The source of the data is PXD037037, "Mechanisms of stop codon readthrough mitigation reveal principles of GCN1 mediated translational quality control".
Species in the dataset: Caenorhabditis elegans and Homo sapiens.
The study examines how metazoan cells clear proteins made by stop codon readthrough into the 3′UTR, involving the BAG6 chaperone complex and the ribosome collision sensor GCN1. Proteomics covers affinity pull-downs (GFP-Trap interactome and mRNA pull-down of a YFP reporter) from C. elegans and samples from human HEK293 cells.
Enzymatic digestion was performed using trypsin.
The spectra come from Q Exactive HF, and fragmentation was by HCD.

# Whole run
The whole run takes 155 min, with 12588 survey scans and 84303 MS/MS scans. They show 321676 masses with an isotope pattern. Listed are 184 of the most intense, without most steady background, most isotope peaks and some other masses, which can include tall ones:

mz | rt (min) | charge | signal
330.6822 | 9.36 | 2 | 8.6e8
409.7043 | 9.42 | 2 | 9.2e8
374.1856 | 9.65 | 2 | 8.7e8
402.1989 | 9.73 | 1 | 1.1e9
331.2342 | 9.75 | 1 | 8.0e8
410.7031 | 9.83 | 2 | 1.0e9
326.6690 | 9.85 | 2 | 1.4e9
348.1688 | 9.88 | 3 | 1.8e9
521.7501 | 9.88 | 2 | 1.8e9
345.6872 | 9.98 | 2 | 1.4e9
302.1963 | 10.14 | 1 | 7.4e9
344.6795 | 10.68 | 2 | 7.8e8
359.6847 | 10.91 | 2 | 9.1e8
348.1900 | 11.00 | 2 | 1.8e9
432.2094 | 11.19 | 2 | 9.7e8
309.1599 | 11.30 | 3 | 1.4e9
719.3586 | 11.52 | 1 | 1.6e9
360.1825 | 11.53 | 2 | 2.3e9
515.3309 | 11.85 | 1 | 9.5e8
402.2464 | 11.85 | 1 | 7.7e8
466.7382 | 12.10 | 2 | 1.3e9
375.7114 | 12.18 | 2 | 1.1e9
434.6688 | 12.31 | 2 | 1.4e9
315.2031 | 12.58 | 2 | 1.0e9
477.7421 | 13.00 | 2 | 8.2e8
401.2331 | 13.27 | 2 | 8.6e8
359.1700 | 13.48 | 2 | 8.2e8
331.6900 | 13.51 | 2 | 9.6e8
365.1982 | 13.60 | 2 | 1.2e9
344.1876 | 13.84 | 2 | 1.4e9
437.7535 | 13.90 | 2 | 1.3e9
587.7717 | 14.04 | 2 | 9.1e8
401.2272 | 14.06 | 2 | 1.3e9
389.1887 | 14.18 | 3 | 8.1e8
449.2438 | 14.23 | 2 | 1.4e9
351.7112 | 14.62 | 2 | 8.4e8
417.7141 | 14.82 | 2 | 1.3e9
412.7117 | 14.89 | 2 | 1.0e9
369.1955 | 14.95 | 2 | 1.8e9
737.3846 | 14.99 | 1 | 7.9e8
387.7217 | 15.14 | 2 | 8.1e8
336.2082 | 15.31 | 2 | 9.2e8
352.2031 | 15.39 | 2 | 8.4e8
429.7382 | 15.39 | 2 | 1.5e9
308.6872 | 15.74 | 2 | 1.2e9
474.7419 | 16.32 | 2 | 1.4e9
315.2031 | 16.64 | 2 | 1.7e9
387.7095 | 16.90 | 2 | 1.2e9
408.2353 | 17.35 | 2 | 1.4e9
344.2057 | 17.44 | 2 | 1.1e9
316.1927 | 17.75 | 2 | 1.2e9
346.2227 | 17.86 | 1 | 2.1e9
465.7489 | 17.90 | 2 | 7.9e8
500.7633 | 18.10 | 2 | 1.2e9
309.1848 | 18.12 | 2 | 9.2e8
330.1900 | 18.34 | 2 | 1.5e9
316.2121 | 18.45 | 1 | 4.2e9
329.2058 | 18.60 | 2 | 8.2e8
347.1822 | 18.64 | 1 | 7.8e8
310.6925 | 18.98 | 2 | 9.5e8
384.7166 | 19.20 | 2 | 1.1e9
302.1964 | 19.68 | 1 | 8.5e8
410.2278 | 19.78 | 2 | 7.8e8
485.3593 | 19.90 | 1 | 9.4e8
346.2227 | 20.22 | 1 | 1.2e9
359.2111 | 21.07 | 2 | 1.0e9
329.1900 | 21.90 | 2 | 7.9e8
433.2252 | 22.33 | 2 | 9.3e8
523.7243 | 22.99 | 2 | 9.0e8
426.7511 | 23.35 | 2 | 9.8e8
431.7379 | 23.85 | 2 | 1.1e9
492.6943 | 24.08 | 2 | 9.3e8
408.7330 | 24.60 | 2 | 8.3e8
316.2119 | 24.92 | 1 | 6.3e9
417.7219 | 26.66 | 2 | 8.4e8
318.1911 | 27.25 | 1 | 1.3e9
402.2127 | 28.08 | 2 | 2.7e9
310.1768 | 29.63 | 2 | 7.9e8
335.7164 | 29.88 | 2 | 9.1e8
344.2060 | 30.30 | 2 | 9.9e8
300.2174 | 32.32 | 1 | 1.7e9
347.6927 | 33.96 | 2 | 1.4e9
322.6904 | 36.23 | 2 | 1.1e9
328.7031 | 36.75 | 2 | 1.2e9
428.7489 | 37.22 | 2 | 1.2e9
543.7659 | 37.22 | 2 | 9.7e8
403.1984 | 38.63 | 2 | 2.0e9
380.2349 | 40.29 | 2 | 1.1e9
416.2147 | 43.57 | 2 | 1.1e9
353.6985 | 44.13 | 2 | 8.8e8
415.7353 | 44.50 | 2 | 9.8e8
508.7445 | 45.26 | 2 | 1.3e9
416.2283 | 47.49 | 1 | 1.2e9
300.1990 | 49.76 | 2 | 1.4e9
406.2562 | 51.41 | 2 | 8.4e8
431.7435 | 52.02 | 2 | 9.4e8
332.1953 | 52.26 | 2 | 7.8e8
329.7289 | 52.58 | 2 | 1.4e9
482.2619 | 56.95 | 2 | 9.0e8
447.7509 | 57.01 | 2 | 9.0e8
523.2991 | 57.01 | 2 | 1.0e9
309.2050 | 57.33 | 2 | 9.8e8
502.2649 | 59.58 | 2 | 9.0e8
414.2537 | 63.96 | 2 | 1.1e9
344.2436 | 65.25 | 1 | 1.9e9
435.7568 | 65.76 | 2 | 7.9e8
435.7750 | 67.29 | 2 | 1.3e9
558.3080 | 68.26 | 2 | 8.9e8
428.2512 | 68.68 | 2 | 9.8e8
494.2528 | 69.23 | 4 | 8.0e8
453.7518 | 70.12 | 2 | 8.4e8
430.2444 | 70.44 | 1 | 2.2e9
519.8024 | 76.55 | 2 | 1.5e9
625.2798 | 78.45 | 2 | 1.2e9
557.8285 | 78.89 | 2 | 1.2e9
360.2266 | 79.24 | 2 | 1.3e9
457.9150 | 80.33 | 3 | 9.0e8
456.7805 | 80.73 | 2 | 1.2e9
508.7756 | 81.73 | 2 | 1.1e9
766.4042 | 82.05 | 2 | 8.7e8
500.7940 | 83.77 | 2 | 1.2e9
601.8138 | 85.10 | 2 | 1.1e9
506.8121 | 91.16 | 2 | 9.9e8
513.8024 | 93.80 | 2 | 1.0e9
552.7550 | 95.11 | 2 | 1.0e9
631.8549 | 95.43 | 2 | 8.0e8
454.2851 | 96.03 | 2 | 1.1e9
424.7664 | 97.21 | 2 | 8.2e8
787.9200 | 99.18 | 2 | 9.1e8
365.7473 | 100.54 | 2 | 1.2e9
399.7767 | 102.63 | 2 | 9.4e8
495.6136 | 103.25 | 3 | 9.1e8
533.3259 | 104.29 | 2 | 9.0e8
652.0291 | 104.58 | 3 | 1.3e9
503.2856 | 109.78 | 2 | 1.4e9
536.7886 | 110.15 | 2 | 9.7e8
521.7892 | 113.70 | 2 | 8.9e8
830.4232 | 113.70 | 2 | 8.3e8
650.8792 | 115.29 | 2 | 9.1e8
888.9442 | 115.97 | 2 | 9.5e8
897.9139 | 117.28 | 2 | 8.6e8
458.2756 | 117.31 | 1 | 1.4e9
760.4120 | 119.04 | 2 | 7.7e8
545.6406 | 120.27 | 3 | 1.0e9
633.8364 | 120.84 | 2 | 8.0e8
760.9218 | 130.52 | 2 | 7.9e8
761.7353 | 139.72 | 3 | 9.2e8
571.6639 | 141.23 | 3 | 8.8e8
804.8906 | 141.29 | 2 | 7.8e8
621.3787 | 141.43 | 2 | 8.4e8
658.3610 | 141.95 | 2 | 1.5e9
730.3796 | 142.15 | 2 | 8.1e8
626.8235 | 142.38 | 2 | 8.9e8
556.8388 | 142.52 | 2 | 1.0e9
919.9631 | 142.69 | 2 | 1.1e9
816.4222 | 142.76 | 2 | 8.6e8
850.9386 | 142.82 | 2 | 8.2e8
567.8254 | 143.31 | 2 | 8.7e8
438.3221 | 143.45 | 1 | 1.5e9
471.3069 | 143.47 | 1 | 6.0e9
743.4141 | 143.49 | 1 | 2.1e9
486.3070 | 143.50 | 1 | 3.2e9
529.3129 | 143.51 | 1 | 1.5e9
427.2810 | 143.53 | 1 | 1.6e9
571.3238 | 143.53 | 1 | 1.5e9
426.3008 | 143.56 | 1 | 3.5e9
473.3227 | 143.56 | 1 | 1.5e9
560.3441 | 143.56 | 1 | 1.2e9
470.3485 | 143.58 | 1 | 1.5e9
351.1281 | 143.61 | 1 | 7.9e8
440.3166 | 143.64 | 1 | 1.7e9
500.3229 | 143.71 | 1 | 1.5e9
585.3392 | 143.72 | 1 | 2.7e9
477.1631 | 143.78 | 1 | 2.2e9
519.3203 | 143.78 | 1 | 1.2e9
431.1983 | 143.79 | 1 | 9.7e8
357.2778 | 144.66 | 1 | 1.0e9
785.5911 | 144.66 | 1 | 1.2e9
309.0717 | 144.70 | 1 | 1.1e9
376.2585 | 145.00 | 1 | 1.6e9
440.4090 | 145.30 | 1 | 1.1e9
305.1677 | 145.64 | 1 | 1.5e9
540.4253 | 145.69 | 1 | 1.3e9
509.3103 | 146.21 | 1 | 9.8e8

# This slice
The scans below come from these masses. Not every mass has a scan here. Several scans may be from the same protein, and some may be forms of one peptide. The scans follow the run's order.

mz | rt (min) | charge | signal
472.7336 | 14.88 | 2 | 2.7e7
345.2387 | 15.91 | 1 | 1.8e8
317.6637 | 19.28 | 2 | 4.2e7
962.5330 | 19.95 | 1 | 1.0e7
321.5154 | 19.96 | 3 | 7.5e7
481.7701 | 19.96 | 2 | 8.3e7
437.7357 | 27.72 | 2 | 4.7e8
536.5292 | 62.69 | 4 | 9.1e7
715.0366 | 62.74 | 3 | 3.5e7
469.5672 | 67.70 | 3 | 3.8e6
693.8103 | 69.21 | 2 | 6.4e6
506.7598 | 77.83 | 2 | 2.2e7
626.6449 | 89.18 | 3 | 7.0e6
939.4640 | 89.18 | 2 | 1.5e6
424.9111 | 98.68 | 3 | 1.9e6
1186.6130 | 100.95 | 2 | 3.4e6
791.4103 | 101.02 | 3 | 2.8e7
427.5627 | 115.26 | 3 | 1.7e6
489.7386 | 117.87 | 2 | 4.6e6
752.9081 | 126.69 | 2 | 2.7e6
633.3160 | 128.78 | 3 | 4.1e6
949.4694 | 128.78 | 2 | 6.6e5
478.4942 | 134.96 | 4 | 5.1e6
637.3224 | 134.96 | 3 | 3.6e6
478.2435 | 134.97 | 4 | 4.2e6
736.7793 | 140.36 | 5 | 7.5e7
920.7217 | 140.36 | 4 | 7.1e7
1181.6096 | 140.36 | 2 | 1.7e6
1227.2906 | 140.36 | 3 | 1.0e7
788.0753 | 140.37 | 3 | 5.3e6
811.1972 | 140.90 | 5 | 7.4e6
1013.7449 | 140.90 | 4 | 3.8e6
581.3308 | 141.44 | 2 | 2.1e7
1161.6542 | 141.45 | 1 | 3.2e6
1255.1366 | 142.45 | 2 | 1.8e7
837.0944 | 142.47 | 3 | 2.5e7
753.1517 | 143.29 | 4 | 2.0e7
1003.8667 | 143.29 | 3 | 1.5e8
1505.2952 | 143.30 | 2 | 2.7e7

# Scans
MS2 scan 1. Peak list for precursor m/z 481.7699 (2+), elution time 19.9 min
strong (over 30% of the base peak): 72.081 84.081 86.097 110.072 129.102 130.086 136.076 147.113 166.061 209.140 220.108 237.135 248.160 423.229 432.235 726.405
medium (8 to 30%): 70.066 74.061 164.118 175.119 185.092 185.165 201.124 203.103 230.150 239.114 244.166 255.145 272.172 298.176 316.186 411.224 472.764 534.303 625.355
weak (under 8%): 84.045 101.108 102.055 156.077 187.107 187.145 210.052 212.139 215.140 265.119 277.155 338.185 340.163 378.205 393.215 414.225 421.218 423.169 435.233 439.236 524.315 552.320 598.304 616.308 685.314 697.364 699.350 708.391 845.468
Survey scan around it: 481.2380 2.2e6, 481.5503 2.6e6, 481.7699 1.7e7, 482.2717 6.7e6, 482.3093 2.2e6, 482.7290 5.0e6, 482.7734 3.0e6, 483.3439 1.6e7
Fragment matches: 147.113 y1 +K, 248.160 y2 +T, 411.224 y3 +Y, 524.315 y4 +I, 625.355 y5 +T, 726.405 y6 +T, 432.235 y7++ +H, 237.135 b2 +VH, 338.185 b3 +T, 439.236 b4 +T, 552.320 b5 +I, 129.102 y1-H2O, 130.086 y1-NH3, 230.150 y2-H2O, 393.215 y3-H2O, 708.391 y6-H2O, 423.229 y7-H2O++, 421.218 b4-H2O, 534.303 b5-H2O, 697.364 b6-H2O, 209.140 a2, 472.764 prec-H2O++, 185.092 TT-H2O internal, 187.145 TI-CO internal, 203.103 TT internal, 215.140 TI internal, 239.114 HT internal, 265.119 YT internal, 277.155 IY internal, 298.176 TTI-H2O internal, 316.186 TTI internal, 340.163 HTT internal, 378.205 TIY internal, 72.081 Imm-V, 74.061 Imm-T, 84.081 Imm-K-NH3, 86.097 Imm-L/I, 101.108 Imm-K, 110.072 Imm-H, 136.076 Imm-Y
Peptide call: VHTTIYTK
Assignment confidence: 0.99
Protein: Vitellogenin-5 (vit-5, P06125) (or a close relative)

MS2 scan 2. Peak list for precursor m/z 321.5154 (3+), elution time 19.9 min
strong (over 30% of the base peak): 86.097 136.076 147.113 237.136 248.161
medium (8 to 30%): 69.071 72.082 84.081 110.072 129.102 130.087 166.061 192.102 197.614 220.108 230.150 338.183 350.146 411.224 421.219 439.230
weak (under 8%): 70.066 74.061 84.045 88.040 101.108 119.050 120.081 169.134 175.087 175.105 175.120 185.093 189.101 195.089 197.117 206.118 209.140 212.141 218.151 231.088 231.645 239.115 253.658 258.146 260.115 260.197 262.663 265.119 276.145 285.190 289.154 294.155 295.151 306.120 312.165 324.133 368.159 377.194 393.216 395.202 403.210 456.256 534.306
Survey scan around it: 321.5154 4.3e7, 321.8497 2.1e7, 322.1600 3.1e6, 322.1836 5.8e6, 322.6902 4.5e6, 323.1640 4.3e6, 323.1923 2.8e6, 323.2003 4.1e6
The same neutral mass as scan 1, in a different charge state and at about the same time. Recurring here: that scan's b2, b3, b4, y1, y2 and y3.
Fragment matches: 147.113 y1 +K, 74.061 y1++, 248.161 y2 +T, 411.224 y3 +Y, 206.118 y3++, 237.136 b2 +VH, 338.183 b3 +T, 439.230 b4 +T, 129.102 y1-H2O, 130.087 y1-NH3, 230.150 y2-H2O, 393.216 y3-H2O, 421.219 b4-H2O, 534.306 b5-H2O, 209.140 a2, 239.115 HT internal, 265.119 YT internal, 72.082 Imm-V, 84.081 Imm-K-NH3, 86.097 Imm-L/I, 101.108 Imm-K, 110.072 Imm-H, 136.076 Imm-Y
Peptide call: VHTTIYTK
Assignment confidence: 0.99
Protein: Vitellogenin-5 (vit-5, P06125) (or a close relative)

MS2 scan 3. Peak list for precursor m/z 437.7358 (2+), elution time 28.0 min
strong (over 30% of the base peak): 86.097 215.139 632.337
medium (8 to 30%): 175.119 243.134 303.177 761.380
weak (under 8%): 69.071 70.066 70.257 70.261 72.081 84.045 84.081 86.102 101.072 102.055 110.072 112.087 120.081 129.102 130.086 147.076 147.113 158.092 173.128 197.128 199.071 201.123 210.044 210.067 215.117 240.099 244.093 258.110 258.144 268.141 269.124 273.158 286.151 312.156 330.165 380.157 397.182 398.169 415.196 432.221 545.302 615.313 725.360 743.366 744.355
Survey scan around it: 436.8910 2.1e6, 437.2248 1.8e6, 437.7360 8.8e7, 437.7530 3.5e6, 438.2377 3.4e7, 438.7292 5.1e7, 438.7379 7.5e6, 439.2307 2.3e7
Fragment matches: 175.119 y1 +R, 303.177 y2 +Q, 432.221 y3 +E, 545.302 y4 +L, 273.158 y4++, 632.337 y5 +S, 761.380 y6 +E, 243.134 b2 +IE, 330.165 b3 +S, 158.092 y1-NH3, 286.151 y2-NH3, 415.196 y3-NH3, 615.313 y5-NH3, 743.366 y6-H2O, 744.355 y6-NH3, 312.156 b3-H2O, 215.139 a2, 173.128 SL-CO internal, 201.123 SL internal, 240.099 EQ-H2O internal, 258.110 EQ internal, 84.045 Imm-E-H2O, 86.097 Imm-L/I, 101.072 Imm-Q, 102.055 Imm-E, 112.087 Imm-R-NH3
Peptide call: IESLEQR
Assignment confidence: 0.75
Alternatives: LESLEQR (prob. 0.20)
Protein: Vitellogenin-5 (vit-5, P06125) (or a close relative)

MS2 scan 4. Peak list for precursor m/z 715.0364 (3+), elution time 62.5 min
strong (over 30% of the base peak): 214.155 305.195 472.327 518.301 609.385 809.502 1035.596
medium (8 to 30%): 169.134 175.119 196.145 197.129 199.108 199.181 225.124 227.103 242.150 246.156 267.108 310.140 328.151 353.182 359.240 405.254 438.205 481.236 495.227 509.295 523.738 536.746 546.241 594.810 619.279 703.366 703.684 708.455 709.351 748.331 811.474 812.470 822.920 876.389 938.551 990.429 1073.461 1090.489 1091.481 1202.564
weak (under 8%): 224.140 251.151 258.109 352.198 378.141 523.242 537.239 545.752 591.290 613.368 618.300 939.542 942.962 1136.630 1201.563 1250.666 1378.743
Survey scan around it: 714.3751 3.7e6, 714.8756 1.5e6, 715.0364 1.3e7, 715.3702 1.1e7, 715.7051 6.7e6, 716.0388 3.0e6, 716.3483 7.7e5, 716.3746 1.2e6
Fragment matches: 175.119 y1 +R, 246.156 y2 +A, 359.240 y3 +I, 472.327 y4 +L, 609.385 y5 +H, 305.195 y5++, 708.455 y6 +V, 809.502 y7 +T, 405.254 y7++, 938.551 y8 +E, 1035.596 y9 +P, 518.301 y9++, 1136.630 y10 +T, 1378.743 y12 +QN, 822.920 y14++ +HE, 242.150 b2 +QI, 509.295 y9-H2O++, 942.962 y16-NH3++, 224.140 b2-H2O, 225.124 b2-NH3, 352.198 b3-H2O, 353.182 b3-NH3, 481.236 b4-H2O, 618.300 b5-H2O, 619.279 b5-NH3, 748.331 b6-NH3, 876.389 b7-NH3, 438.205 b7-H2O++, 990.429 b8-NH3, 495.227 b8-H2O++, 1090.489 b9-H2O, 1091.481 b9-NH3, 545.752 b9-H2O++, 546.241 b9-NH3++, 214.155 a2, 709.351 prec-NH3+++, 199.108 TP internal, 227.103 PE internal, 251.151 HL internal, 258.109 QE internal, 267.108 EH internal, 310.140 TPE-H2O internal, 328.151 TPE internal
Peptide call: QIQEHEQNTPETVHLIAR
Assignment confidence: 0.99
Protein: Vitellogenin-5 (vit-5, P06125) (or a close relative)

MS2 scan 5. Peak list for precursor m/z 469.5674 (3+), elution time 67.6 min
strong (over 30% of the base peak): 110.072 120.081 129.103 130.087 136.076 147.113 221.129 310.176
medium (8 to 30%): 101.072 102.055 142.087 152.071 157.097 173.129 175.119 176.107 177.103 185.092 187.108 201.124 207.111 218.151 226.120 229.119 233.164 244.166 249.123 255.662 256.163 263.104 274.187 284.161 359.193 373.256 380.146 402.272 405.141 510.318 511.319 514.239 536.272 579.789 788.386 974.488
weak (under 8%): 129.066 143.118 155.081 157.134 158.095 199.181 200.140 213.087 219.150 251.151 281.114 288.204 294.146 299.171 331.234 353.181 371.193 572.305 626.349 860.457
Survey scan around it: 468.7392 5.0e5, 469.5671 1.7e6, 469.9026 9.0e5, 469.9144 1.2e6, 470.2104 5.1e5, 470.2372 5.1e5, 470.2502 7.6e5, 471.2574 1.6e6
Fragment matches: 147.113 y1 +K, 310.176 y2 +Y, 572.305 y4 +YV, 788.386 y6 +SE, 974.488 y7 +K(cm), 536.272 y8++ +P, 579.789 y9++ +S, 249.123 b2 +TF, 129.103 y1-H2O, 130.087 y1-NH3, 221.129 a2, 157.097 SP-CO internal, 185.092 SP internal, 256.163 PK(cm)-CO internal, 284.161 PK(cm) internal, 353.181 SPK(cm)-H2O internal, 371.193 SPK(cm) internal, 380.146 SEY internal, 102.055 Imm-E, 120.081 Imm-F, 136.076 Imm-Y
Peptide call: TFSPK(cm)SEYVYK
Assignment confidence: 0.75
Alternatives: something unlisted (prob. 0.25)
Protein: Vitellogenin-5 (vit-5, P06125) (or a close relative), if the peptide is right

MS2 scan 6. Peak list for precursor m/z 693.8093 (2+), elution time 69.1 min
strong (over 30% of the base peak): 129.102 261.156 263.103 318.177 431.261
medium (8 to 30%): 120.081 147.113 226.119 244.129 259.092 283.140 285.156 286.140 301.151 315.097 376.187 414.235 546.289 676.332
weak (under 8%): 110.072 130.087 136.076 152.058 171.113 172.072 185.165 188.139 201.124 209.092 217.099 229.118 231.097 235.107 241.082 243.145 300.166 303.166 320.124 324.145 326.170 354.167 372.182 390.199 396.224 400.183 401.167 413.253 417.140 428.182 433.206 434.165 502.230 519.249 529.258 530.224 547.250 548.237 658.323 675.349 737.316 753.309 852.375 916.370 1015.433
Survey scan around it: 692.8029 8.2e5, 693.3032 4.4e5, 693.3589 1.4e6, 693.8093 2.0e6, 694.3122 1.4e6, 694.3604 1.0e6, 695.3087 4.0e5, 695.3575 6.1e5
Fragment matches: 147.113 y1 +K, 390.199 y3 +NE, 519.249 y4 +E, 753.309 y6 +SM(ox), 916.370 y7 +Y, 1015.433 y8 +V, 259.092 b2 +EE, 372.182 b3 +I, 129.102 y1-H2O, 130.087 y1-NH3, 852.375 y7-CH4SO, 241.082 b2-H2O, 354.167 b3-H2O, 231.097 a2, 136.076 Imm-Y
Peptide call: EEIVYSM(ox)ENEK
Assignment confidence: 0.80
Alternatives: EEIVYSM(ox)EENK (prob. 0.10)
Protein: Vitellogenin-5 (vit-5, P06125) (or a close relative), if the peptide is right

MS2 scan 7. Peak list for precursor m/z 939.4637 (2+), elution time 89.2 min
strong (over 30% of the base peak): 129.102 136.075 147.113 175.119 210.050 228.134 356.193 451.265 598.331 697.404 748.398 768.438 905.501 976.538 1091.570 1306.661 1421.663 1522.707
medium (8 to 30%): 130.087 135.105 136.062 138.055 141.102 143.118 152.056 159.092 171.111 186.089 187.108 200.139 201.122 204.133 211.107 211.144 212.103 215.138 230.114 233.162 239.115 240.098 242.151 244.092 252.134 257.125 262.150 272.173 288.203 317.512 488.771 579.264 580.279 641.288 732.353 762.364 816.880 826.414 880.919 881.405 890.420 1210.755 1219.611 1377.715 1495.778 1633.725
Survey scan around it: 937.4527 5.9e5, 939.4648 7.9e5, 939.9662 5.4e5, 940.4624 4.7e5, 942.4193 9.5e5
Fragment matches: 175.119 y1 +R, 288.203 y2 +L, 451.265 y3 +Y, 598.331 y4 +F, 697.404 y5 +V, 768.438 y6 +A, 905.501 y7 +H, 976.538 y8 +A, 488.771 y8++, 1091.570 y9 +N(deam), 1219.611 y10 +Q, 1306.661 y11 +S, 1421.663 y12 +D, 1522.707 y13 +T, 228.134 b2 +VQ, 356.193 b3 +Q, 816.880 y14-H2O++, 880.919 y15-H2O++, 881.405 y15-NH3++, 211.107 b2-NH3, 641.288 b6-H2O, 200.139 a2, 143.118 AV-CO internal, 171.111 AV internal, 212.103 QT-H2O internal, 230.114 QT internal, 244.092 QN(deam) internal, 257.125 QQ internal, 136.075 Imm-Y
Peptide call: VQQTDSQN(deam)AHAVFYLR
Assignment confidence: 0.99
Protein: Vitellogenin-5 (vit-5, P06125) (or a close relative)

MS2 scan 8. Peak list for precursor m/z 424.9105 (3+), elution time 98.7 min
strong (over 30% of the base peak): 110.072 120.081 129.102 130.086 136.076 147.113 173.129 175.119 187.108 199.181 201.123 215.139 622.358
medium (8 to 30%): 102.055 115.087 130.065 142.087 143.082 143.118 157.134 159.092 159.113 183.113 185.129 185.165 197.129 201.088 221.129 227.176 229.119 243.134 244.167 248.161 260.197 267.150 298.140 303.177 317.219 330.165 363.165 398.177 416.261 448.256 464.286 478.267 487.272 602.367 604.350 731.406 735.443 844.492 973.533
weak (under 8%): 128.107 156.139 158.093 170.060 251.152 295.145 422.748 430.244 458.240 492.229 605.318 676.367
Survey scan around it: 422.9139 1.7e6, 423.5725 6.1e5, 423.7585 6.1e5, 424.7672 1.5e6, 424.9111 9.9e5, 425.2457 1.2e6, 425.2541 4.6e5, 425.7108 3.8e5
Fragment matches: 175.119 y1 +R, 303.177 y3 +GA, 416.261 y4 +L, 602.367 y5 +K(cm), 731.406 y6 +E, 844.492 y7 +L, 422.748 y7++, 973.533 y8 +E, 487.272 y8++, 187.108 b2 +VS, 158.093 y1-NH3, 478.267 y8-H2O++, 159.113 a2, 330.165 SIE internal, 102.055 Imm-E
Peptide call: VSIELEK(cm)LGAR
Assignment confidence: 0.75
Alternatives: something unlisted (prob. 0.25)
Protein: Vitellogenin-5 (vit-5, P06125) (or a close relative), if the peptide is right

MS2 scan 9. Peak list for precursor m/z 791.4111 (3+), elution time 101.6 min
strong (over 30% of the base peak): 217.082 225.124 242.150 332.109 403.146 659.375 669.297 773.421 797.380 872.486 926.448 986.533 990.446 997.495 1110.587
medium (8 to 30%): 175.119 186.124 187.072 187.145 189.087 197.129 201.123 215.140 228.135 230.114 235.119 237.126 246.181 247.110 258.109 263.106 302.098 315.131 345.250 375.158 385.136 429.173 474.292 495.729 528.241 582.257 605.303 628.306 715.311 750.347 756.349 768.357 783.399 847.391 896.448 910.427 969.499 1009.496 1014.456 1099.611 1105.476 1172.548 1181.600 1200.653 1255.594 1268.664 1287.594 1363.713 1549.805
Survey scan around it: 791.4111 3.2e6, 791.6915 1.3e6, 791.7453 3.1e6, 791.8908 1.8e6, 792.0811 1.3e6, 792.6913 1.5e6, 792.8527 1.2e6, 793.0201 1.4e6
Fragment matches: 246.181 y2 +VK, 345.250 y3 +V, 474.292 y4 +E, 659.375 y6 +GQ, 773.421 y7 +N, 872.486 y8 +V, 986.533 y9 +N, 1099.611 y10 +L, 1200.653 y11 +T, 1363.713 y12 +Y, 1549.805 y14 +SV, 242.150 b2 +LQ, 910.427 b8, 1009.496 b9 +V, 1172.548 b10 +Y, 969.499 y9-NH3, 225.124 b2-NH3, 669.297 b6-NH3, 1255.594 b11-H2O, 628.306 b11-H2O++, 315.131 GQE internal, 429.173 NGQE internal
Peptide call: LQESEVHSVYTLNVNGQEVVK
Assignment confidence: 0.99
Protein: Vitellogenin-5 (vit-5, P06125)

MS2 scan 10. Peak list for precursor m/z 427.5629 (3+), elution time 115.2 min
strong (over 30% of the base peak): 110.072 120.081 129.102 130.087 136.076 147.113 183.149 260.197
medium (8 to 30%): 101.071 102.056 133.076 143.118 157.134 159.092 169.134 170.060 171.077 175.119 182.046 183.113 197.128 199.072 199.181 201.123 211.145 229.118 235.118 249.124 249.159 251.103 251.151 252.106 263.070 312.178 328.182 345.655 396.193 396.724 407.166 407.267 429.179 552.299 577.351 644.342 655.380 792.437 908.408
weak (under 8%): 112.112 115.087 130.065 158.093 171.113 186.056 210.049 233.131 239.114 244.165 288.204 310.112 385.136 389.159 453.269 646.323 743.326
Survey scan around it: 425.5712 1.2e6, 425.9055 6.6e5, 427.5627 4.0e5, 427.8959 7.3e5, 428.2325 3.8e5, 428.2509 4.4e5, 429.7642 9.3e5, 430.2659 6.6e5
Fragment matches: 147.113 y1 +K, 260.197 y2 +L, 407.267 y3 +F, 655.380 y5 +TF, 792.437 y6 +H, 396.724 y6++, 453.269 y7++ +L, 229.118 b2 +LD, 129.102 y1-H2O, 130.087 y1-NH3, 201.123 a2, 239.114 HT internal, 249.124 TF internal, 251.151 LH internal, 263.070 DM(ox) internal, 396.193 TFF internal, 110.072 Imm-H, 120.081 Imm-F
Peptide call: LDM(ox)LHTFFLK
Assignment confidence: 0.99
Protein: Eukaryotic translation initiation factor 5 (C37C3.2, Q22918)

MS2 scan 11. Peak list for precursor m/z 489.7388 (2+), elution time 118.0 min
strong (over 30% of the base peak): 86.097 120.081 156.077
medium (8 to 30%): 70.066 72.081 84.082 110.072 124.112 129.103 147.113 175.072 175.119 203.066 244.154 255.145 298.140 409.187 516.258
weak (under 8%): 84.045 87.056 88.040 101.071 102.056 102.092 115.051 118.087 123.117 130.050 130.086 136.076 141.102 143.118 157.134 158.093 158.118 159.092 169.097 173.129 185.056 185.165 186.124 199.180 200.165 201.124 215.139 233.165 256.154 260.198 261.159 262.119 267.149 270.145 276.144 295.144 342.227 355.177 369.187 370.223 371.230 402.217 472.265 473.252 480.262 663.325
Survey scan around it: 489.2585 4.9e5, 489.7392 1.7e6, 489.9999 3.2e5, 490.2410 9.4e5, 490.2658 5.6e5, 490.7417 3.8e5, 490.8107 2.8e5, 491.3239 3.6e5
Fragment matches: 156.077 y1 +H, 255.145 y2 +V, 369.187 y3 +N, 516.258 y4 +F, 663.325 y5 +F, 203.066 b2 +DS, 185.056 b2-H2O, 298.140 b3-H2O, 88.040 a1, 175.072 a2, 173.129 SL-CO internal, 201.124 SL internal, 233.165 LF-CO internal, 261.159 LF internal, 262.119 FN internal, 267.149 FF-CO internal, 295.144 FF internal, 409.187 FFN internal, 72.081 Imm-V, 86.097 Imm-L/I, 87.056 Imm-N, 110.072 Imm-H, 120.081 Imm-F
Peptide call: DSLFFNVH
Assignment confidence: 0.99
Protein: Vitellogenin-5 (vit-5, P06125) (or a close relative)

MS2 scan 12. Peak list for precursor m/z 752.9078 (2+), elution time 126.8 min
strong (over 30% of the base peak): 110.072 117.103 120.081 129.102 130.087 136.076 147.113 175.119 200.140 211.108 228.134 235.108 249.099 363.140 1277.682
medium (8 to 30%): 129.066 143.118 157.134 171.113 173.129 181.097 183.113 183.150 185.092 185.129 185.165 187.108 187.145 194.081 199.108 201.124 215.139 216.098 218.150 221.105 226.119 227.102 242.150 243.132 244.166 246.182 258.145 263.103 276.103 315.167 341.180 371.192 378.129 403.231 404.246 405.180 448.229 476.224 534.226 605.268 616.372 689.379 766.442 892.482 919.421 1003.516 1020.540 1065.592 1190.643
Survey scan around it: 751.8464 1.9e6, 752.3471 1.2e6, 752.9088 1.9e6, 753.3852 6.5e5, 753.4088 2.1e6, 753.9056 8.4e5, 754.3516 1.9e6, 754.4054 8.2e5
Fragment matches: 147.113 y1 +K, 246.182 y2 +V, 616.372 y5 +QEI, 892.482 y7 +M(diox)L, 1020.540 y8 +Q, 1190.643 y10 +GI, 1277.682 y11 +S, 228.134 b2 +VQ, 315.167 b3 +S, 129.102 y1-H2O, 130.087 y1-NH3, 1003.516 y8-NH3, 211.108 b2-NH3, 200.140 a2, 258.145 SGI internal, 371.192 LQE internal, 405.180 IQM(diox) internal, 534.226 M(diox)LQE internal
Peptide call: VQSGIQM(diox)LQEIVK
Assignment confidence: 0.90
Protein: Vitellogenin-5 (vit-5, P06125) (or a close relative)

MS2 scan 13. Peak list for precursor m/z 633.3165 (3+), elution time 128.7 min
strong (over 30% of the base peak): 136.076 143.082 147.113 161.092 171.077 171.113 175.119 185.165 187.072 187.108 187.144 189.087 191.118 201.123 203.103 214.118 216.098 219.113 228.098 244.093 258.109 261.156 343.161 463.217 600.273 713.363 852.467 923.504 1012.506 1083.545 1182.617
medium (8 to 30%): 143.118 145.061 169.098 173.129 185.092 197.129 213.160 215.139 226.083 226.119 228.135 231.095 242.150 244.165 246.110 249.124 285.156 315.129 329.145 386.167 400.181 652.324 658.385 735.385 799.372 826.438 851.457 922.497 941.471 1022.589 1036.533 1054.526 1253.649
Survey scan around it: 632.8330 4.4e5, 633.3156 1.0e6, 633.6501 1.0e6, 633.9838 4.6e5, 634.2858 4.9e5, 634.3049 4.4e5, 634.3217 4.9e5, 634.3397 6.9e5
Fragment matches: 147.113 y1 +K, 463.217 y4 +NSD, 600.273 y5 +H, 713.363 y6 +I, 826.438 y7 +I, 941.471 y8 +D, 1012.506 y9 +A, 1083.545 y10 +A, 1182.617 y11 +V, 1253.649 y12 +A, 189.087 b2 +TS, 246.110 b3 +G, 171.077 b2-H2O, 228.098 b3-H2O, 161.092 a2, 214.118 AAA internal, 216.098 SGA internal, 242.150 AAV internal, 244.093 GAD internal, 258.109 ADA internal, 285.156 AAAA internal, 315.129 GADA internal, 329.145 ADAA internal
Peptide call: TSGADAAAAVAADIIHNSDK
Assignment confidence: 0.99
Protein: Eukaryotic translation initiation factor 5 (C37C3.2, Q22918)

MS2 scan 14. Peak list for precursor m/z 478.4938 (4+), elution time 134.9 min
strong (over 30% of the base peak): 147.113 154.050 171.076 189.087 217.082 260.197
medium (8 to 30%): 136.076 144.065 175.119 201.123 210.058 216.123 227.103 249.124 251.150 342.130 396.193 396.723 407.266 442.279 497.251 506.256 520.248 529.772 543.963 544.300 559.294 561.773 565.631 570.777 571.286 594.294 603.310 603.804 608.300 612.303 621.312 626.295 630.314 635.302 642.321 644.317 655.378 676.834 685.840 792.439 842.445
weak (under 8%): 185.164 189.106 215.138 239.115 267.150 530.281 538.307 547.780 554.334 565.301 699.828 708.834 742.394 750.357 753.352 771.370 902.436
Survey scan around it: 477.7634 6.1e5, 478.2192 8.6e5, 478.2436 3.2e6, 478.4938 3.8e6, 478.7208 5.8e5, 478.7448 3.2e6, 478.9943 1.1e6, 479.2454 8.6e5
Fragment matches: 147.113 y1 +K, 260.197 y2 +L, 407.266 y3 +F, 554.334 y4 +F, 655.378 y5 +T, 792.439 y6 +H, 396.723 y6++, 565.301 y13+++, 217.082 b2 +SE, 189.087 a2, 396.193 TFF internal, 565.631 y13+++ M+1
Peptide call: SEEQRLDM(ox)LHTFFLK via the M+1 peak
Assignment confidence: 0.99
Protein: Eukaryotic translation initiation factor 5 (C37C3.2, Q22918)

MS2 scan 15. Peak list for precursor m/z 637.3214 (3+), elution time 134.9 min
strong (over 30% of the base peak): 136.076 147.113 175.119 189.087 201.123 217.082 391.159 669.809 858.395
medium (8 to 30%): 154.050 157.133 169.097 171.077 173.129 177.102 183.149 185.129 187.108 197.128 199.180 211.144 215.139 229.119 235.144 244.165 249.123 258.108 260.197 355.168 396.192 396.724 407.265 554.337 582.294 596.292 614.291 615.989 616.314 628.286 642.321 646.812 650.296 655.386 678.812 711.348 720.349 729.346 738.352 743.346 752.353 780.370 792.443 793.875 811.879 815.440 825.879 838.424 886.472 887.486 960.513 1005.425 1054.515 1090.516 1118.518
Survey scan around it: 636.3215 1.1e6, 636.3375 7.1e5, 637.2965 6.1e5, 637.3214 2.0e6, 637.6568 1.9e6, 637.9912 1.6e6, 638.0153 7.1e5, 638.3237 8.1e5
Relative to scan 10, this peptide measures about 629.28 Da heavier. Shared peaks include that scan's y1, y2, y3, y5, y6 and y6++. Shifted by that mass: scan 10's b2 to 858.395 (b7 here).
Fragment matches: 147.113 y1 +K, 260.197 y2 +L, 407.265 y3 +F, 554.337 y4 +F, 655.386 y5 +T, 792.443 y6 +H, 396.724 y6++, 217.082 b2 +SE, 858.395 b7, 1005.425 b8 +M(ox), 1118.518 b9 +L, 628.286 b10++ +H, 678.812 b11++ +T, 752.353 b12++ +F, 825.879 b13++ +F, 838.424 y13-H2O++, 1054.515 b9-CH4SO, 669.809 b11-H2O++, 743.346 b12-H2O++, 189.087 a2, 1090.516 a9, 615.989 prec-CH4SO+++, 201.123 LD-CO internal, 229.119 LD internal, 249.123 TF internal, 258.108 EQ internal, 396.192 TFF internal
Peptide call: SEEQRLDM(ox)LHTFFLK
Assignment confidence: 0.99
Protein: Eukaryotic translation initiation factor 5 (C37C3.2, Q22918)

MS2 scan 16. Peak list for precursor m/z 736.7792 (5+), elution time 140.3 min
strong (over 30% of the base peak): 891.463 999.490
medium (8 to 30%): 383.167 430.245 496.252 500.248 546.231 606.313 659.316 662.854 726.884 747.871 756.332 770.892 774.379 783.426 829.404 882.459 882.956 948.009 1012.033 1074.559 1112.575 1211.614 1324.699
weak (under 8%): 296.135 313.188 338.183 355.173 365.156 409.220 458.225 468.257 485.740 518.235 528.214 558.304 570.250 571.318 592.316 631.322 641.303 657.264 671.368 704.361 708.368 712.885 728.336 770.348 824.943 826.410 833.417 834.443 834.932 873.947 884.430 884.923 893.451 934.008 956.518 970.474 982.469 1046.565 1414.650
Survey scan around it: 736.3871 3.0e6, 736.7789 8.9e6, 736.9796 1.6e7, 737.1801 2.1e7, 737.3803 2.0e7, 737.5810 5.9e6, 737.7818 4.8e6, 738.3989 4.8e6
Fragment matches: 430.245 y3 +WPK, 558.304 y4 +Q, 774.379 y6 +SE, 999.490 y8 +PQ, 500.248 y8++, 1112.575 y9 +I, 704.361 y12++ +ASH, 747.871 y13++ +S, 829.404 y14++ +Y, 313.188 b3 +LQA, 1074.559 b9, 1211.614 b10 +H, 606.313 b10++, 1324.699 b11 +L, 662.854 b11++, 726.884 b12++ +Q, 783.426 b13++ +L, 891.463 b15++ +TD, 948.009 b16++ +I, 1012.033 b17++ +Q, 884.430 y7-H2O, 982.469 y8-NH3, 884.923 y15-NH3++, 824.943 b14-H2O++, 882.459 b15-H2O++, 882.956 b15-NH3++, 1046.565 a9, 296.135 ASH internal, 338.183 SHI internal, 383.167 SASH internal, 409.220 ASHI internal, 458.225 QLTD internal, 570.250 PQSEQ internal, 756.332 PQSEQW internal
Peptide call: LQAVDDRYIHLQLTDIQYSASHIPQSEQWPK
Assignment confidence: 0.99
Protein: Vitellogenin-5 (vit-5, P06125)

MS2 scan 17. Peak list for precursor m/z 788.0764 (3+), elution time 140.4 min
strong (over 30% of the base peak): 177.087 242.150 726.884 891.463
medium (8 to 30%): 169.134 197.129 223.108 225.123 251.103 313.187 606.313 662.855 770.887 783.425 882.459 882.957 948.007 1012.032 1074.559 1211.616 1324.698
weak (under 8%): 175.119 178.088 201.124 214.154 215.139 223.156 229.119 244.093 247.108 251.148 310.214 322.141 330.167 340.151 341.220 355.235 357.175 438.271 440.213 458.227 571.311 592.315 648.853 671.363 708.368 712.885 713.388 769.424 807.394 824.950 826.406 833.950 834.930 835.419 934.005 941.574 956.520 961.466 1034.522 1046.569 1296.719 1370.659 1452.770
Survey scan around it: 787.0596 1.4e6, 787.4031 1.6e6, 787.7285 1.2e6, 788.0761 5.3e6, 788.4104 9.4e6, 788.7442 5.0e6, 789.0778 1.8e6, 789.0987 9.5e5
Compared with scan 16, this peptide measures about 1317.65 Da lighter. The two peak together, so the shorter may have broken off the longer in the ion source. Recurring here: scan 16's b10++, b11, b11++, b12++, b13++, b15++, b16++ and b17++.
Fragment matches: 177.087 y2 +SA, 340.151 y3 +Y, 242.150 b2 +LQ, 313.187 b3 +A, 961.466 b8, 1074.559 b9 +I, 1211.616 b10 +H, 606.313 b10++, 1324.698 b11 +L, 662.855 b11++, 1452.770 b12 +Q, 726.884 b12++, 783.425 b13++ +L, 833.950 b14++ +T, 891.463 b15++ +D, 948.007 b16++ +I, 1012.032 b17++ +Q, 322.141 y3-H2O, 225.123 b2-NH3, 824.950 b14-H2O++, 882.459 b15-H2O++, 882.957 b15-NH3++, 214.154 a2, 1046.569 a9, 197.129 LT-H2O internal, 201.124 DI-CO internal, 215.139 LT internal, 223.108 YS-CO internal, 229.119 DI internal, 251.103 YS internal, 330.167 LTD internal, 355.235 LQL internal, 357.175 DIQ internal, 458.227 QLTD internal
Peptide call: LQAVDDRYIHLQLTDIQYSA
Assignment confidence: 0.99
Protein: Vitellogenin-5 (vit-5, P06125)

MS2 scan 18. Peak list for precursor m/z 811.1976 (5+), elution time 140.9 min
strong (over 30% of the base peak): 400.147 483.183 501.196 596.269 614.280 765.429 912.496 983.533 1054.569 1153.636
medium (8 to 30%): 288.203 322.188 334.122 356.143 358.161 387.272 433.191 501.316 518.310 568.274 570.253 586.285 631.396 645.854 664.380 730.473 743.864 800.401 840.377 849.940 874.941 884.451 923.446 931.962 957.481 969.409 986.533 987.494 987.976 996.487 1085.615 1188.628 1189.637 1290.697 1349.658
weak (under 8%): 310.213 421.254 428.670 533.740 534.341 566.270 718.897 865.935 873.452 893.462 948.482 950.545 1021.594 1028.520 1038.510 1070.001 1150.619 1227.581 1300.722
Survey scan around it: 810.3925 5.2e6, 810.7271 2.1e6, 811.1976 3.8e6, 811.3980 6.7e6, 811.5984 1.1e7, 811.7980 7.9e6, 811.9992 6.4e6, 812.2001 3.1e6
Fragment matches: 288.203 y2 +LR, 387.272 y3 +V, 501.316 y4 +N, 664.380 y5 +Y, 765.429 y6 +T, 912.496 y7 +F, 983.533 y8 +A, 1054.569 y9 +A, 1153.636 y10 +V, 1290.697 y11 +H, 645.854 y11++, 874.941 y15++, 931.962 y16++ +N, 996.487 y17++ +E, 1070.001 y18++ +M(ox), 1028.520 y27+++, 400.147 b3 +MMH, 501.196 b4 +T, 614.280 b5 +I, 840.377 b7 +PE, 533.740 b9++ +EP, 1349.658 b12 +VLA, 743.864 b13++ +H, 800.401 b14++ +I, 849.940 b15++ +V, 893.462 b16++ +S, 957.481 b17++ +Q, 865.935 y15-H2O++, 923.446 y16-NH3++, 987.976 y17-NH3++, 483.183 b4-H2O, 596.269 b5-H2O, 884.451 b16-H2O++, 948.482 b17-H2O++, 586.285 a5, 310.213 PVL internal, 322.188 LAH internal, 356.143 PEE internal, 421.254 VLAH internal, 518.310 PVLAH internal, 631.396 PVLAHI internal
Peptide call: MMHTIPEEPVLAHIVSQM(ox)ENESNQHVAAFTYNVLR
Assignment confidence: 0.99
Protein: Vitellogenin-5 (vit-5, P06125) (or a close relative)

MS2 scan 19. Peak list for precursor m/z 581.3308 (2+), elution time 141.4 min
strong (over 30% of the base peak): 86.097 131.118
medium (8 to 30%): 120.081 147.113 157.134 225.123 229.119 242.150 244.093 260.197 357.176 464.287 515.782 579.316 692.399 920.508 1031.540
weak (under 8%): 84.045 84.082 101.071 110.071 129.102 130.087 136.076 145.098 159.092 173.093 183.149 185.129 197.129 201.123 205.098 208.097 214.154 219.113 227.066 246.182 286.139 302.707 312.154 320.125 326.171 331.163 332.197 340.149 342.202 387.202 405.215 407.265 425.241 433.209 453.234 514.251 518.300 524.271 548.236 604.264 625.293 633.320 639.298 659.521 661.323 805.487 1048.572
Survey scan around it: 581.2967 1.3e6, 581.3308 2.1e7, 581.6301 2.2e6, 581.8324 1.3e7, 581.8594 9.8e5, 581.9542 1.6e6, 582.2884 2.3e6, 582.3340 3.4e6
Fragment matches: 147.113 y1 +K, 260.197 y2 +I, 407.265 y3 +F, 464.287 y4 +G, 579.316 y5 +D, 692.399 y6 +L, 805.487 y7 +I, 920.508 y8 +D, 1048.572 y9 +Q, 242.150 b2 +LQ, 357.176 b3 +D, 129.102 y1-H2O, 130.087 y1-NH3, 1031.540 y9-NH3, 515.782 y9-H2O++, 225.123 b2-NH3, 340.149 b3-NH3, 453.234 b4-NH3, 214.154 a2, 201.123 DI-CO internal, 205.098 GF internal, 229.119 DI internal, 244.093 QD internal, 286.139 LDG internal, 320.125 DGF internal, 342.202 DIL internal, 433.209 LDGF internal, 84.045 Imm-Q-NH3, 84.082 Imm-K-NH3, 86.097 Imm-L/I, 101.071 Imm-Q, 120.081 Imm-F
Peptide call: LQDILDGFIK
Assignment confidence: 0.99
Protein: Eukaryotic translation initiation factor 5 (C37C3.2, Q22918)

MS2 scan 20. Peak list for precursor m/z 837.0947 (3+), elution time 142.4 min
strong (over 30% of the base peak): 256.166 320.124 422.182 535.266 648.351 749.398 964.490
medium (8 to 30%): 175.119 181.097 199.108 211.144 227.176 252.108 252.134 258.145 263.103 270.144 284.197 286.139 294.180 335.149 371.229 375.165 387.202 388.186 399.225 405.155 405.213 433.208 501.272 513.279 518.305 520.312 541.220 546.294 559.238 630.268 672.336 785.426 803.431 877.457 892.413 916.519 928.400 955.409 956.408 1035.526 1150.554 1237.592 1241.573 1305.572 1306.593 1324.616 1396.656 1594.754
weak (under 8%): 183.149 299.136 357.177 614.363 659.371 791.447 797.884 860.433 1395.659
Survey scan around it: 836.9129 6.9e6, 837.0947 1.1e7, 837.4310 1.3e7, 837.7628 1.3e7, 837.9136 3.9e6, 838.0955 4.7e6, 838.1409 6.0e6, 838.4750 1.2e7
Fragment matches: 175.119 y1 +R, 335.149 y2 +C(cam), 422.182 y3 +S, 535.266 y4 +I, 648.351 y5 +L, 749.398 y6 +T, 877.457 y7 +Q, 964.490 y8 +S, 1035.526 y9 +A, 1150.554 y10 +D, 1237.592 y11 +S, 1324.616 y12 +S, 1395.659 y13 +A, 263.103 b2 +FD, 320.124 b3 +G, 433.208 b4 +L, 546.294 b5 +L, 659.371 b6 +L, 803.431 b8 +SG, 916.519 b9 +L, 405.155 y3-NH3, 860.433 y7-NH3, 785.426 b8-H2O, 405.213 a4, 181.097 PT-H2O internal, 183.149 LP-CO internal, 199.108 PT internal, 211.144 LP internal, 227.176 LL internal, 252.134 PTA-H2O internal, 258.145 LSG internal, 270.144 PTA internal, 284.197 GLL internal, 286.139 DGL internal, 357.177 PTAS internal, 371.229 LLSG internal, 388.186 ASQT internal, 399.225 DGLL internal, 559.238 PTASSD internal, 1396.656 y13 M+1
Peptide call: FDGLLLSGLPTASSDASQTLISC(cam)R
Assignment confidence: 0.99
Protein: Vitellogenin-5 (vit-5, P06125)

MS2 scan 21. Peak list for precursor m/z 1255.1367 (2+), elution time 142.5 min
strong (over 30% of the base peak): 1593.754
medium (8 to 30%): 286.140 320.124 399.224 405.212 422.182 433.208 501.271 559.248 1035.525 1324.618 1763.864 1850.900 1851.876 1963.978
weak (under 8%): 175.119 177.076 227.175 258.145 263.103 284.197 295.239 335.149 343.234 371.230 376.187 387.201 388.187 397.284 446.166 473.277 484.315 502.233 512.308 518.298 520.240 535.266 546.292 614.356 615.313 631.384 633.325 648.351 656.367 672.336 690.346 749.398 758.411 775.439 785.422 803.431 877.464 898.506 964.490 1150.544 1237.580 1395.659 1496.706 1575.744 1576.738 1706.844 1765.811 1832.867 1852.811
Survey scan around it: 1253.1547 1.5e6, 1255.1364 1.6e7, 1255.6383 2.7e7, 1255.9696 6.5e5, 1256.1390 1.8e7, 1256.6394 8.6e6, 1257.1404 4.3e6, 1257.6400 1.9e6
The same neutral mass as scan 20, in a different charge state and at about the same time. The peaks in common include that scan's y6, y7, y8, y9, y10, y11, y12 and y13.
Fragment matches: 175.119 y1 +R, 335.149 y2 +C(cam), 422.182 y3 +S, 535.266 y4 +I, 648.351 y5 +L, 749.398 y6 +T, 877.464 y7 +Q, 964.490 y8 +S, 1035.525 y9 +A, 1150.544 y10 +D, 1237.580 y11 +S, 1324.618 y12 +S, 1395.659 y13 +A, 1496.706 y14 +T, 1593.754 y15 +P, 1706.844 y16 +L, 1763.864 y17 +G, 1850.900 y18 +S, 1963.978 y19 +L, 263.103 b2 +FD, 320.124 b3 +G, 433.208 b4 +L, 546.292 b5 +L, 803.431 b8 +LSG, 1575.744 y15-H2O, 1576.738 y15-NH3, 1832.867 y18-H2O, 785.422 b8-H2O, 898.506 b9-H2O, 405.212 a4, 518.298 a5, 775.439 a8, 227.175 LL internal, 258.145 LSG internal, 284.197 GLL internal, 286.140 DGL internal, 371.230 LLSG internal, 397.284 GLLL internal, 399.224 DGLL internal
Peptide call: FDGLLLSGLPTASSDASQTLISC(cam)R
Assignment confidence: 0.99
Protein: Vitellogenin-5 (vit-5, P06125)

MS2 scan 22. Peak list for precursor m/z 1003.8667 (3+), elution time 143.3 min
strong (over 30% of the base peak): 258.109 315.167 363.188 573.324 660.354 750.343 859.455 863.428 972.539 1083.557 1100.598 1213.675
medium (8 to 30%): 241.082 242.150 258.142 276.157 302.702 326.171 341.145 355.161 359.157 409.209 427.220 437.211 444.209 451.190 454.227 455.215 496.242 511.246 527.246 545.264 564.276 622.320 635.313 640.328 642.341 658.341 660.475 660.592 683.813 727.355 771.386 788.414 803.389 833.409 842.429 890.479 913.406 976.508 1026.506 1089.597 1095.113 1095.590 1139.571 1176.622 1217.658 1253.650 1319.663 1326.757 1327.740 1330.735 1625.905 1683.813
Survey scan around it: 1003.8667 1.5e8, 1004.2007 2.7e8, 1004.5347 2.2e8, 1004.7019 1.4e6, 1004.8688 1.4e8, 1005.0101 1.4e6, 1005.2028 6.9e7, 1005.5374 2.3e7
Fragment matches: 276.157 y2 +EK, 363.188 y3 +S, 573.324 y5 +PL, 660.354 y6 +S, 788.414 y7 +Q, 859.455 y8 +A, 972.539 y9 +L, 1100.598 y10 +Q, 1213.675 y11 +I, 1326.757 y12 +L, 1625.905 y15 +ADL, 1095.113 y20++, 1176.622 y21++ +Y, 315.167 b3 +SVQ, 444.209 b4 +E, 545.264 b5 +T, 658.341 b6 +L, 1683.813 b15, 842.429 b15++, 258.142 y2-H2O, 642.341 y6-H2O, 771.386 y7-NH3, 1083.557 y10-NH3, 527.246 b5-H2O, 640.328 b6-H2O, 803.389 b7-H2O, 833.409 b15-H2O++, 242.150 IQ internal, 258.109 QE internal, 341.145 QET-H2O internal, 359.157 QET internal, 427.220 PLSE internal, 437.211 HIAD internal, 451.190 PSEH internal, 564.276 PSEHI internal, 635.313 PSEHIA internal
Peptide call: SVQETLYPSEHIADLLIQLAQSPLSEK
Assignment confidence: 0.99
Protein: Vitellogenin-5 (vit-5, P06125) (or a close relative)

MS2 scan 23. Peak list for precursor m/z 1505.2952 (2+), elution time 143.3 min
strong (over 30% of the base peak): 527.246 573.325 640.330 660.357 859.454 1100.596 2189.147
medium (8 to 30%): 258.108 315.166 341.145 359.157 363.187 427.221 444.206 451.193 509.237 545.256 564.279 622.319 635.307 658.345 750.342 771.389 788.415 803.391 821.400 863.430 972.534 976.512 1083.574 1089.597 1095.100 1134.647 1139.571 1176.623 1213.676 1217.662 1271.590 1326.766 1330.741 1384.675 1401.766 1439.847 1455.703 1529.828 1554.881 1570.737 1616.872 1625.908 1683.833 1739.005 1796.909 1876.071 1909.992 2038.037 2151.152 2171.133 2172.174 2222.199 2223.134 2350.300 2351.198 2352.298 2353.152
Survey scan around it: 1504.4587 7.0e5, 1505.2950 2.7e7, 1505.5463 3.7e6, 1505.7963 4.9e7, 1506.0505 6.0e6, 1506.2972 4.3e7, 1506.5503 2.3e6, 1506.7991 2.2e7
The same neutral mass as scan 22, at another charge and at about the same time. The peaks in common include that scan's y8, y9, y10, y11, y12, y15, y20++ and y21++.
Fragment matches: 363.187 y3 +SEK, 573.325 y5 +PL, 660.357 y6 +S, 788.415 y7 +Q, 859.454 y8 +A, 972.534 y9 +L, 1100.596 y10 +Q, 1213.676 y11 +I, 1326.766 y12 +L, 1439.847 y13 +L, 1554.881 y14 +D, 1625.908 y15 +A, 1739.005 y16 +I, 1876.071 y17 +H, 1095.100 y20++ +PSE, 1176.623 y21++ +Y, 315.166 b3 +SVQ, 444.206 b4 +E, 545.256 b5 +T, 658.345 b6 +L, 821.400 b7 +Y, 1271.590 b11, 1384.675 b12 +I, 1455.703 b13 +A, 1570.737 b14 +D, 1683.833 b15 +L, 1796.909 b16 +L, 1909.992 b17 +I, 2038.037 b18 +Q, 2151.152 b19 +L, 2222.199 b20 +A, 771.389 y7-NH3, 1083.574 y10-NH3, 2172.174 y20-NH3, 527.246 b5-H2O, 640.330 b6-H2O, 803.391 b7-H2O, 258.108 QE internal, 341.145 QET-H2O internal, 359.157 QET internal, 427.221 PLSE internal, 451.193 PSEH internal, 564.279 PSEHI internal
Peptide call: SVQETLYPSEHIADLLIQLAQSPLSEK
Assignment confidence: 0.99
Protein: Vitellogenin-5 (vit-5, P06125) (or a close relative)

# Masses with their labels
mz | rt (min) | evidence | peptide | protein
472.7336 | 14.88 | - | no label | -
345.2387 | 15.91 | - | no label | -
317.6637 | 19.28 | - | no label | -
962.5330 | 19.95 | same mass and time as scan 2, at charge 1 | VHTTIYTK | vit-5 (or a close relative)
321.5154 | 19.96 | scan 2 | VHTTIYTK | vit-5 (or a close relative)
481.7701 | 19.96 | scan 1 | VHTTIYTK | vit-5 (or a close relative)
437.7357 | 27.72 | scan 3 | IESLEQR (I or L uncertain) | vit-5 (or a close relative)
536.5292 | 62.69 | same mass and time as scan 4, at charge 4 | QIQEHEQNTPETVHLIAR | vit-5 (or a close relative)
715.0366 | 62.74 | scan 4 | QIQEHEQNTPETVHLIAR | vit-5 (or a close relative)
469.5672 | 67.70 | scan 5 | TFSPK(cm)SEYVYK (uncertain) | vit-5 (or a close relative), if the peptide is right
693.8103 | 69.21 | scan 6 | EEIVYSM(ox)ENEK (uncertain) | vit-5 (or a close relative), if the peptide is right
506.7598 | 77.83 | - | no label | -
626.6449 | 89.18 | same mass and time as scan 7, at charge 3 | VQQTDSQN(deam)AHAVFYLR | vit-5 (or a close relative)
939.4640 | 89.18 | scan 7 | VQQTDSQN(deam)AHAVFYLR | vit-5 (or a close relative)
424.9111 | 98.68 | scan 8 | VSIELEK(cm)LGAR (uncertain) | vit-5 (or a close relative), if the peptide is right
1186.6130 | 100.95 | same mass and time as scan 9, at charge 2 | LQESEVHSVYTLNVNGQEVVK | vit-5
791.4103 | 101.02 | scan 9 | LQESEVHSVYTLNVNGQEVVK | vit-5
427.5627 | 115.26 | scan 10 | LDM(ox)LHTFFLK | C37C3.2
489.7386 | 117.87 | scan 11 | DSLFFNVH | vit-5 (or a close relative)
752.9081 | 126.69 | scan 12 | VQSGIQM(diox)LQEIVK | vit-5 (or a close relative)
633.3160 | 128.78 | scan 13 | TSGADAAAAVAADIIHNSDK | C37C3.2
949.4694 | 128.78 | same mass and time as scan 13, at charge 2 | TSGADAAAAVAADIIHNSDK | C37C3.2
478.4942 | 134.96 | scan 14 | SEEQRLDM(ox)LHTFFLK via the M+1 peak | C37C3.2
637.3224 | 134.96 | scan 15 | SEEQRLDM(ox)LHTFFLK | C37C3.2
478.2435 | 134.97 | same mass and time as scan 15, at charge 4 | SEEQRLDM(ox)LHTFFLK | C37C3.2
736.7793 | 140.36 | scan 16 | LQAVDDRYIHLQLTDIQYSASHIPQSEQWPK | vit-5
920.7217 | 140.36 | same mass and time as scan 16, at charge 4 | LQAVDDRYIHLQLTDIQYSASHIPQSEQWPK | vit-5
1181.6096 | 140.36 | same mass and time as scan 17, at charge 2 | LQAVDDRYIHLQLTDIQYSA | vit-5
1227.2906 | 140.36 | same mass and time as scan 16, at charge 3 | LQAVDDRYIHLQLTDIQYSASHIPQSEQWPK | vit-5
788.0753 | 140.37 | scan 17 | LQAVDDRYIHLQLTDIQYSA | vit-5
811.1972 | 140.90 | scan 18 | MMHTIPEEPVLAHIVSQM(ox)ENESNQHVAAFTYNVLR | vit-5 (or a close relative)
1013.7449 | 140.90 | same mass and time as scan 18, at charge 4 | MMHTIPEEPVLAHIVSQM(ox)ENESNQHVAAFTYNVLR | vit-5 (or a close relative)
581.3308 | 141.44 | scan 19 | LQDILDGFIK | C37C3.2
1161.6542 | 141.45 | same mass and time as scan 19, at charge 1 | LQDILDGFIK | C37C3.2
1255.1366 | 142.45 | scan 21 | FDGLLLSGLPTASSDASQTLISC(cam)R | vit-5
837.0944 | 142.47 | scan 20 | FDGLLLSGLPTASSDASQTLISC(cam)R | vit-5
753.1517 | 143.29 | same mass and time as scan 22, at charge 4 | SVQETLYPSEHIADLLIQLAQSPLSEK | vit-5 (or a close relative)
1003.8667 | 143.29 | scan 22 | SVQETLYPSEHIADLLIQLAQSPLSEK | vit-5 (or a close relative)
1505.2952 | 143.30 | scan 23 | SVQETLYPSEHIADLLIQLAQSPLSEK | vit-5 (or a close relative)

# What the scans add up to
- Scans 1, 2, 3, 4, 7, 9, 11, 12, 16, 17, 18, 20, 21, 22 and 23: 12 peptides of Vitellogenin-5 (vit-5, P06125). These scans cover residues 34-57, 60-97, 167-174, 247-267, 339-356, 372-379, 424-450, 583-617, 737-749 and 757-772 of its 1603 residues. 8 of the peptides could also come from a close relative. Scans 5, 6 and 8 may belong here too.
- Scans 10, 13, 14, 15 and 19: 4 peptides of Eukaryotic translation initiation factor 5 (C37C3.2, Q22918). These scans cover residues 85-94, 161-180 and 218-232 of its 436 residues.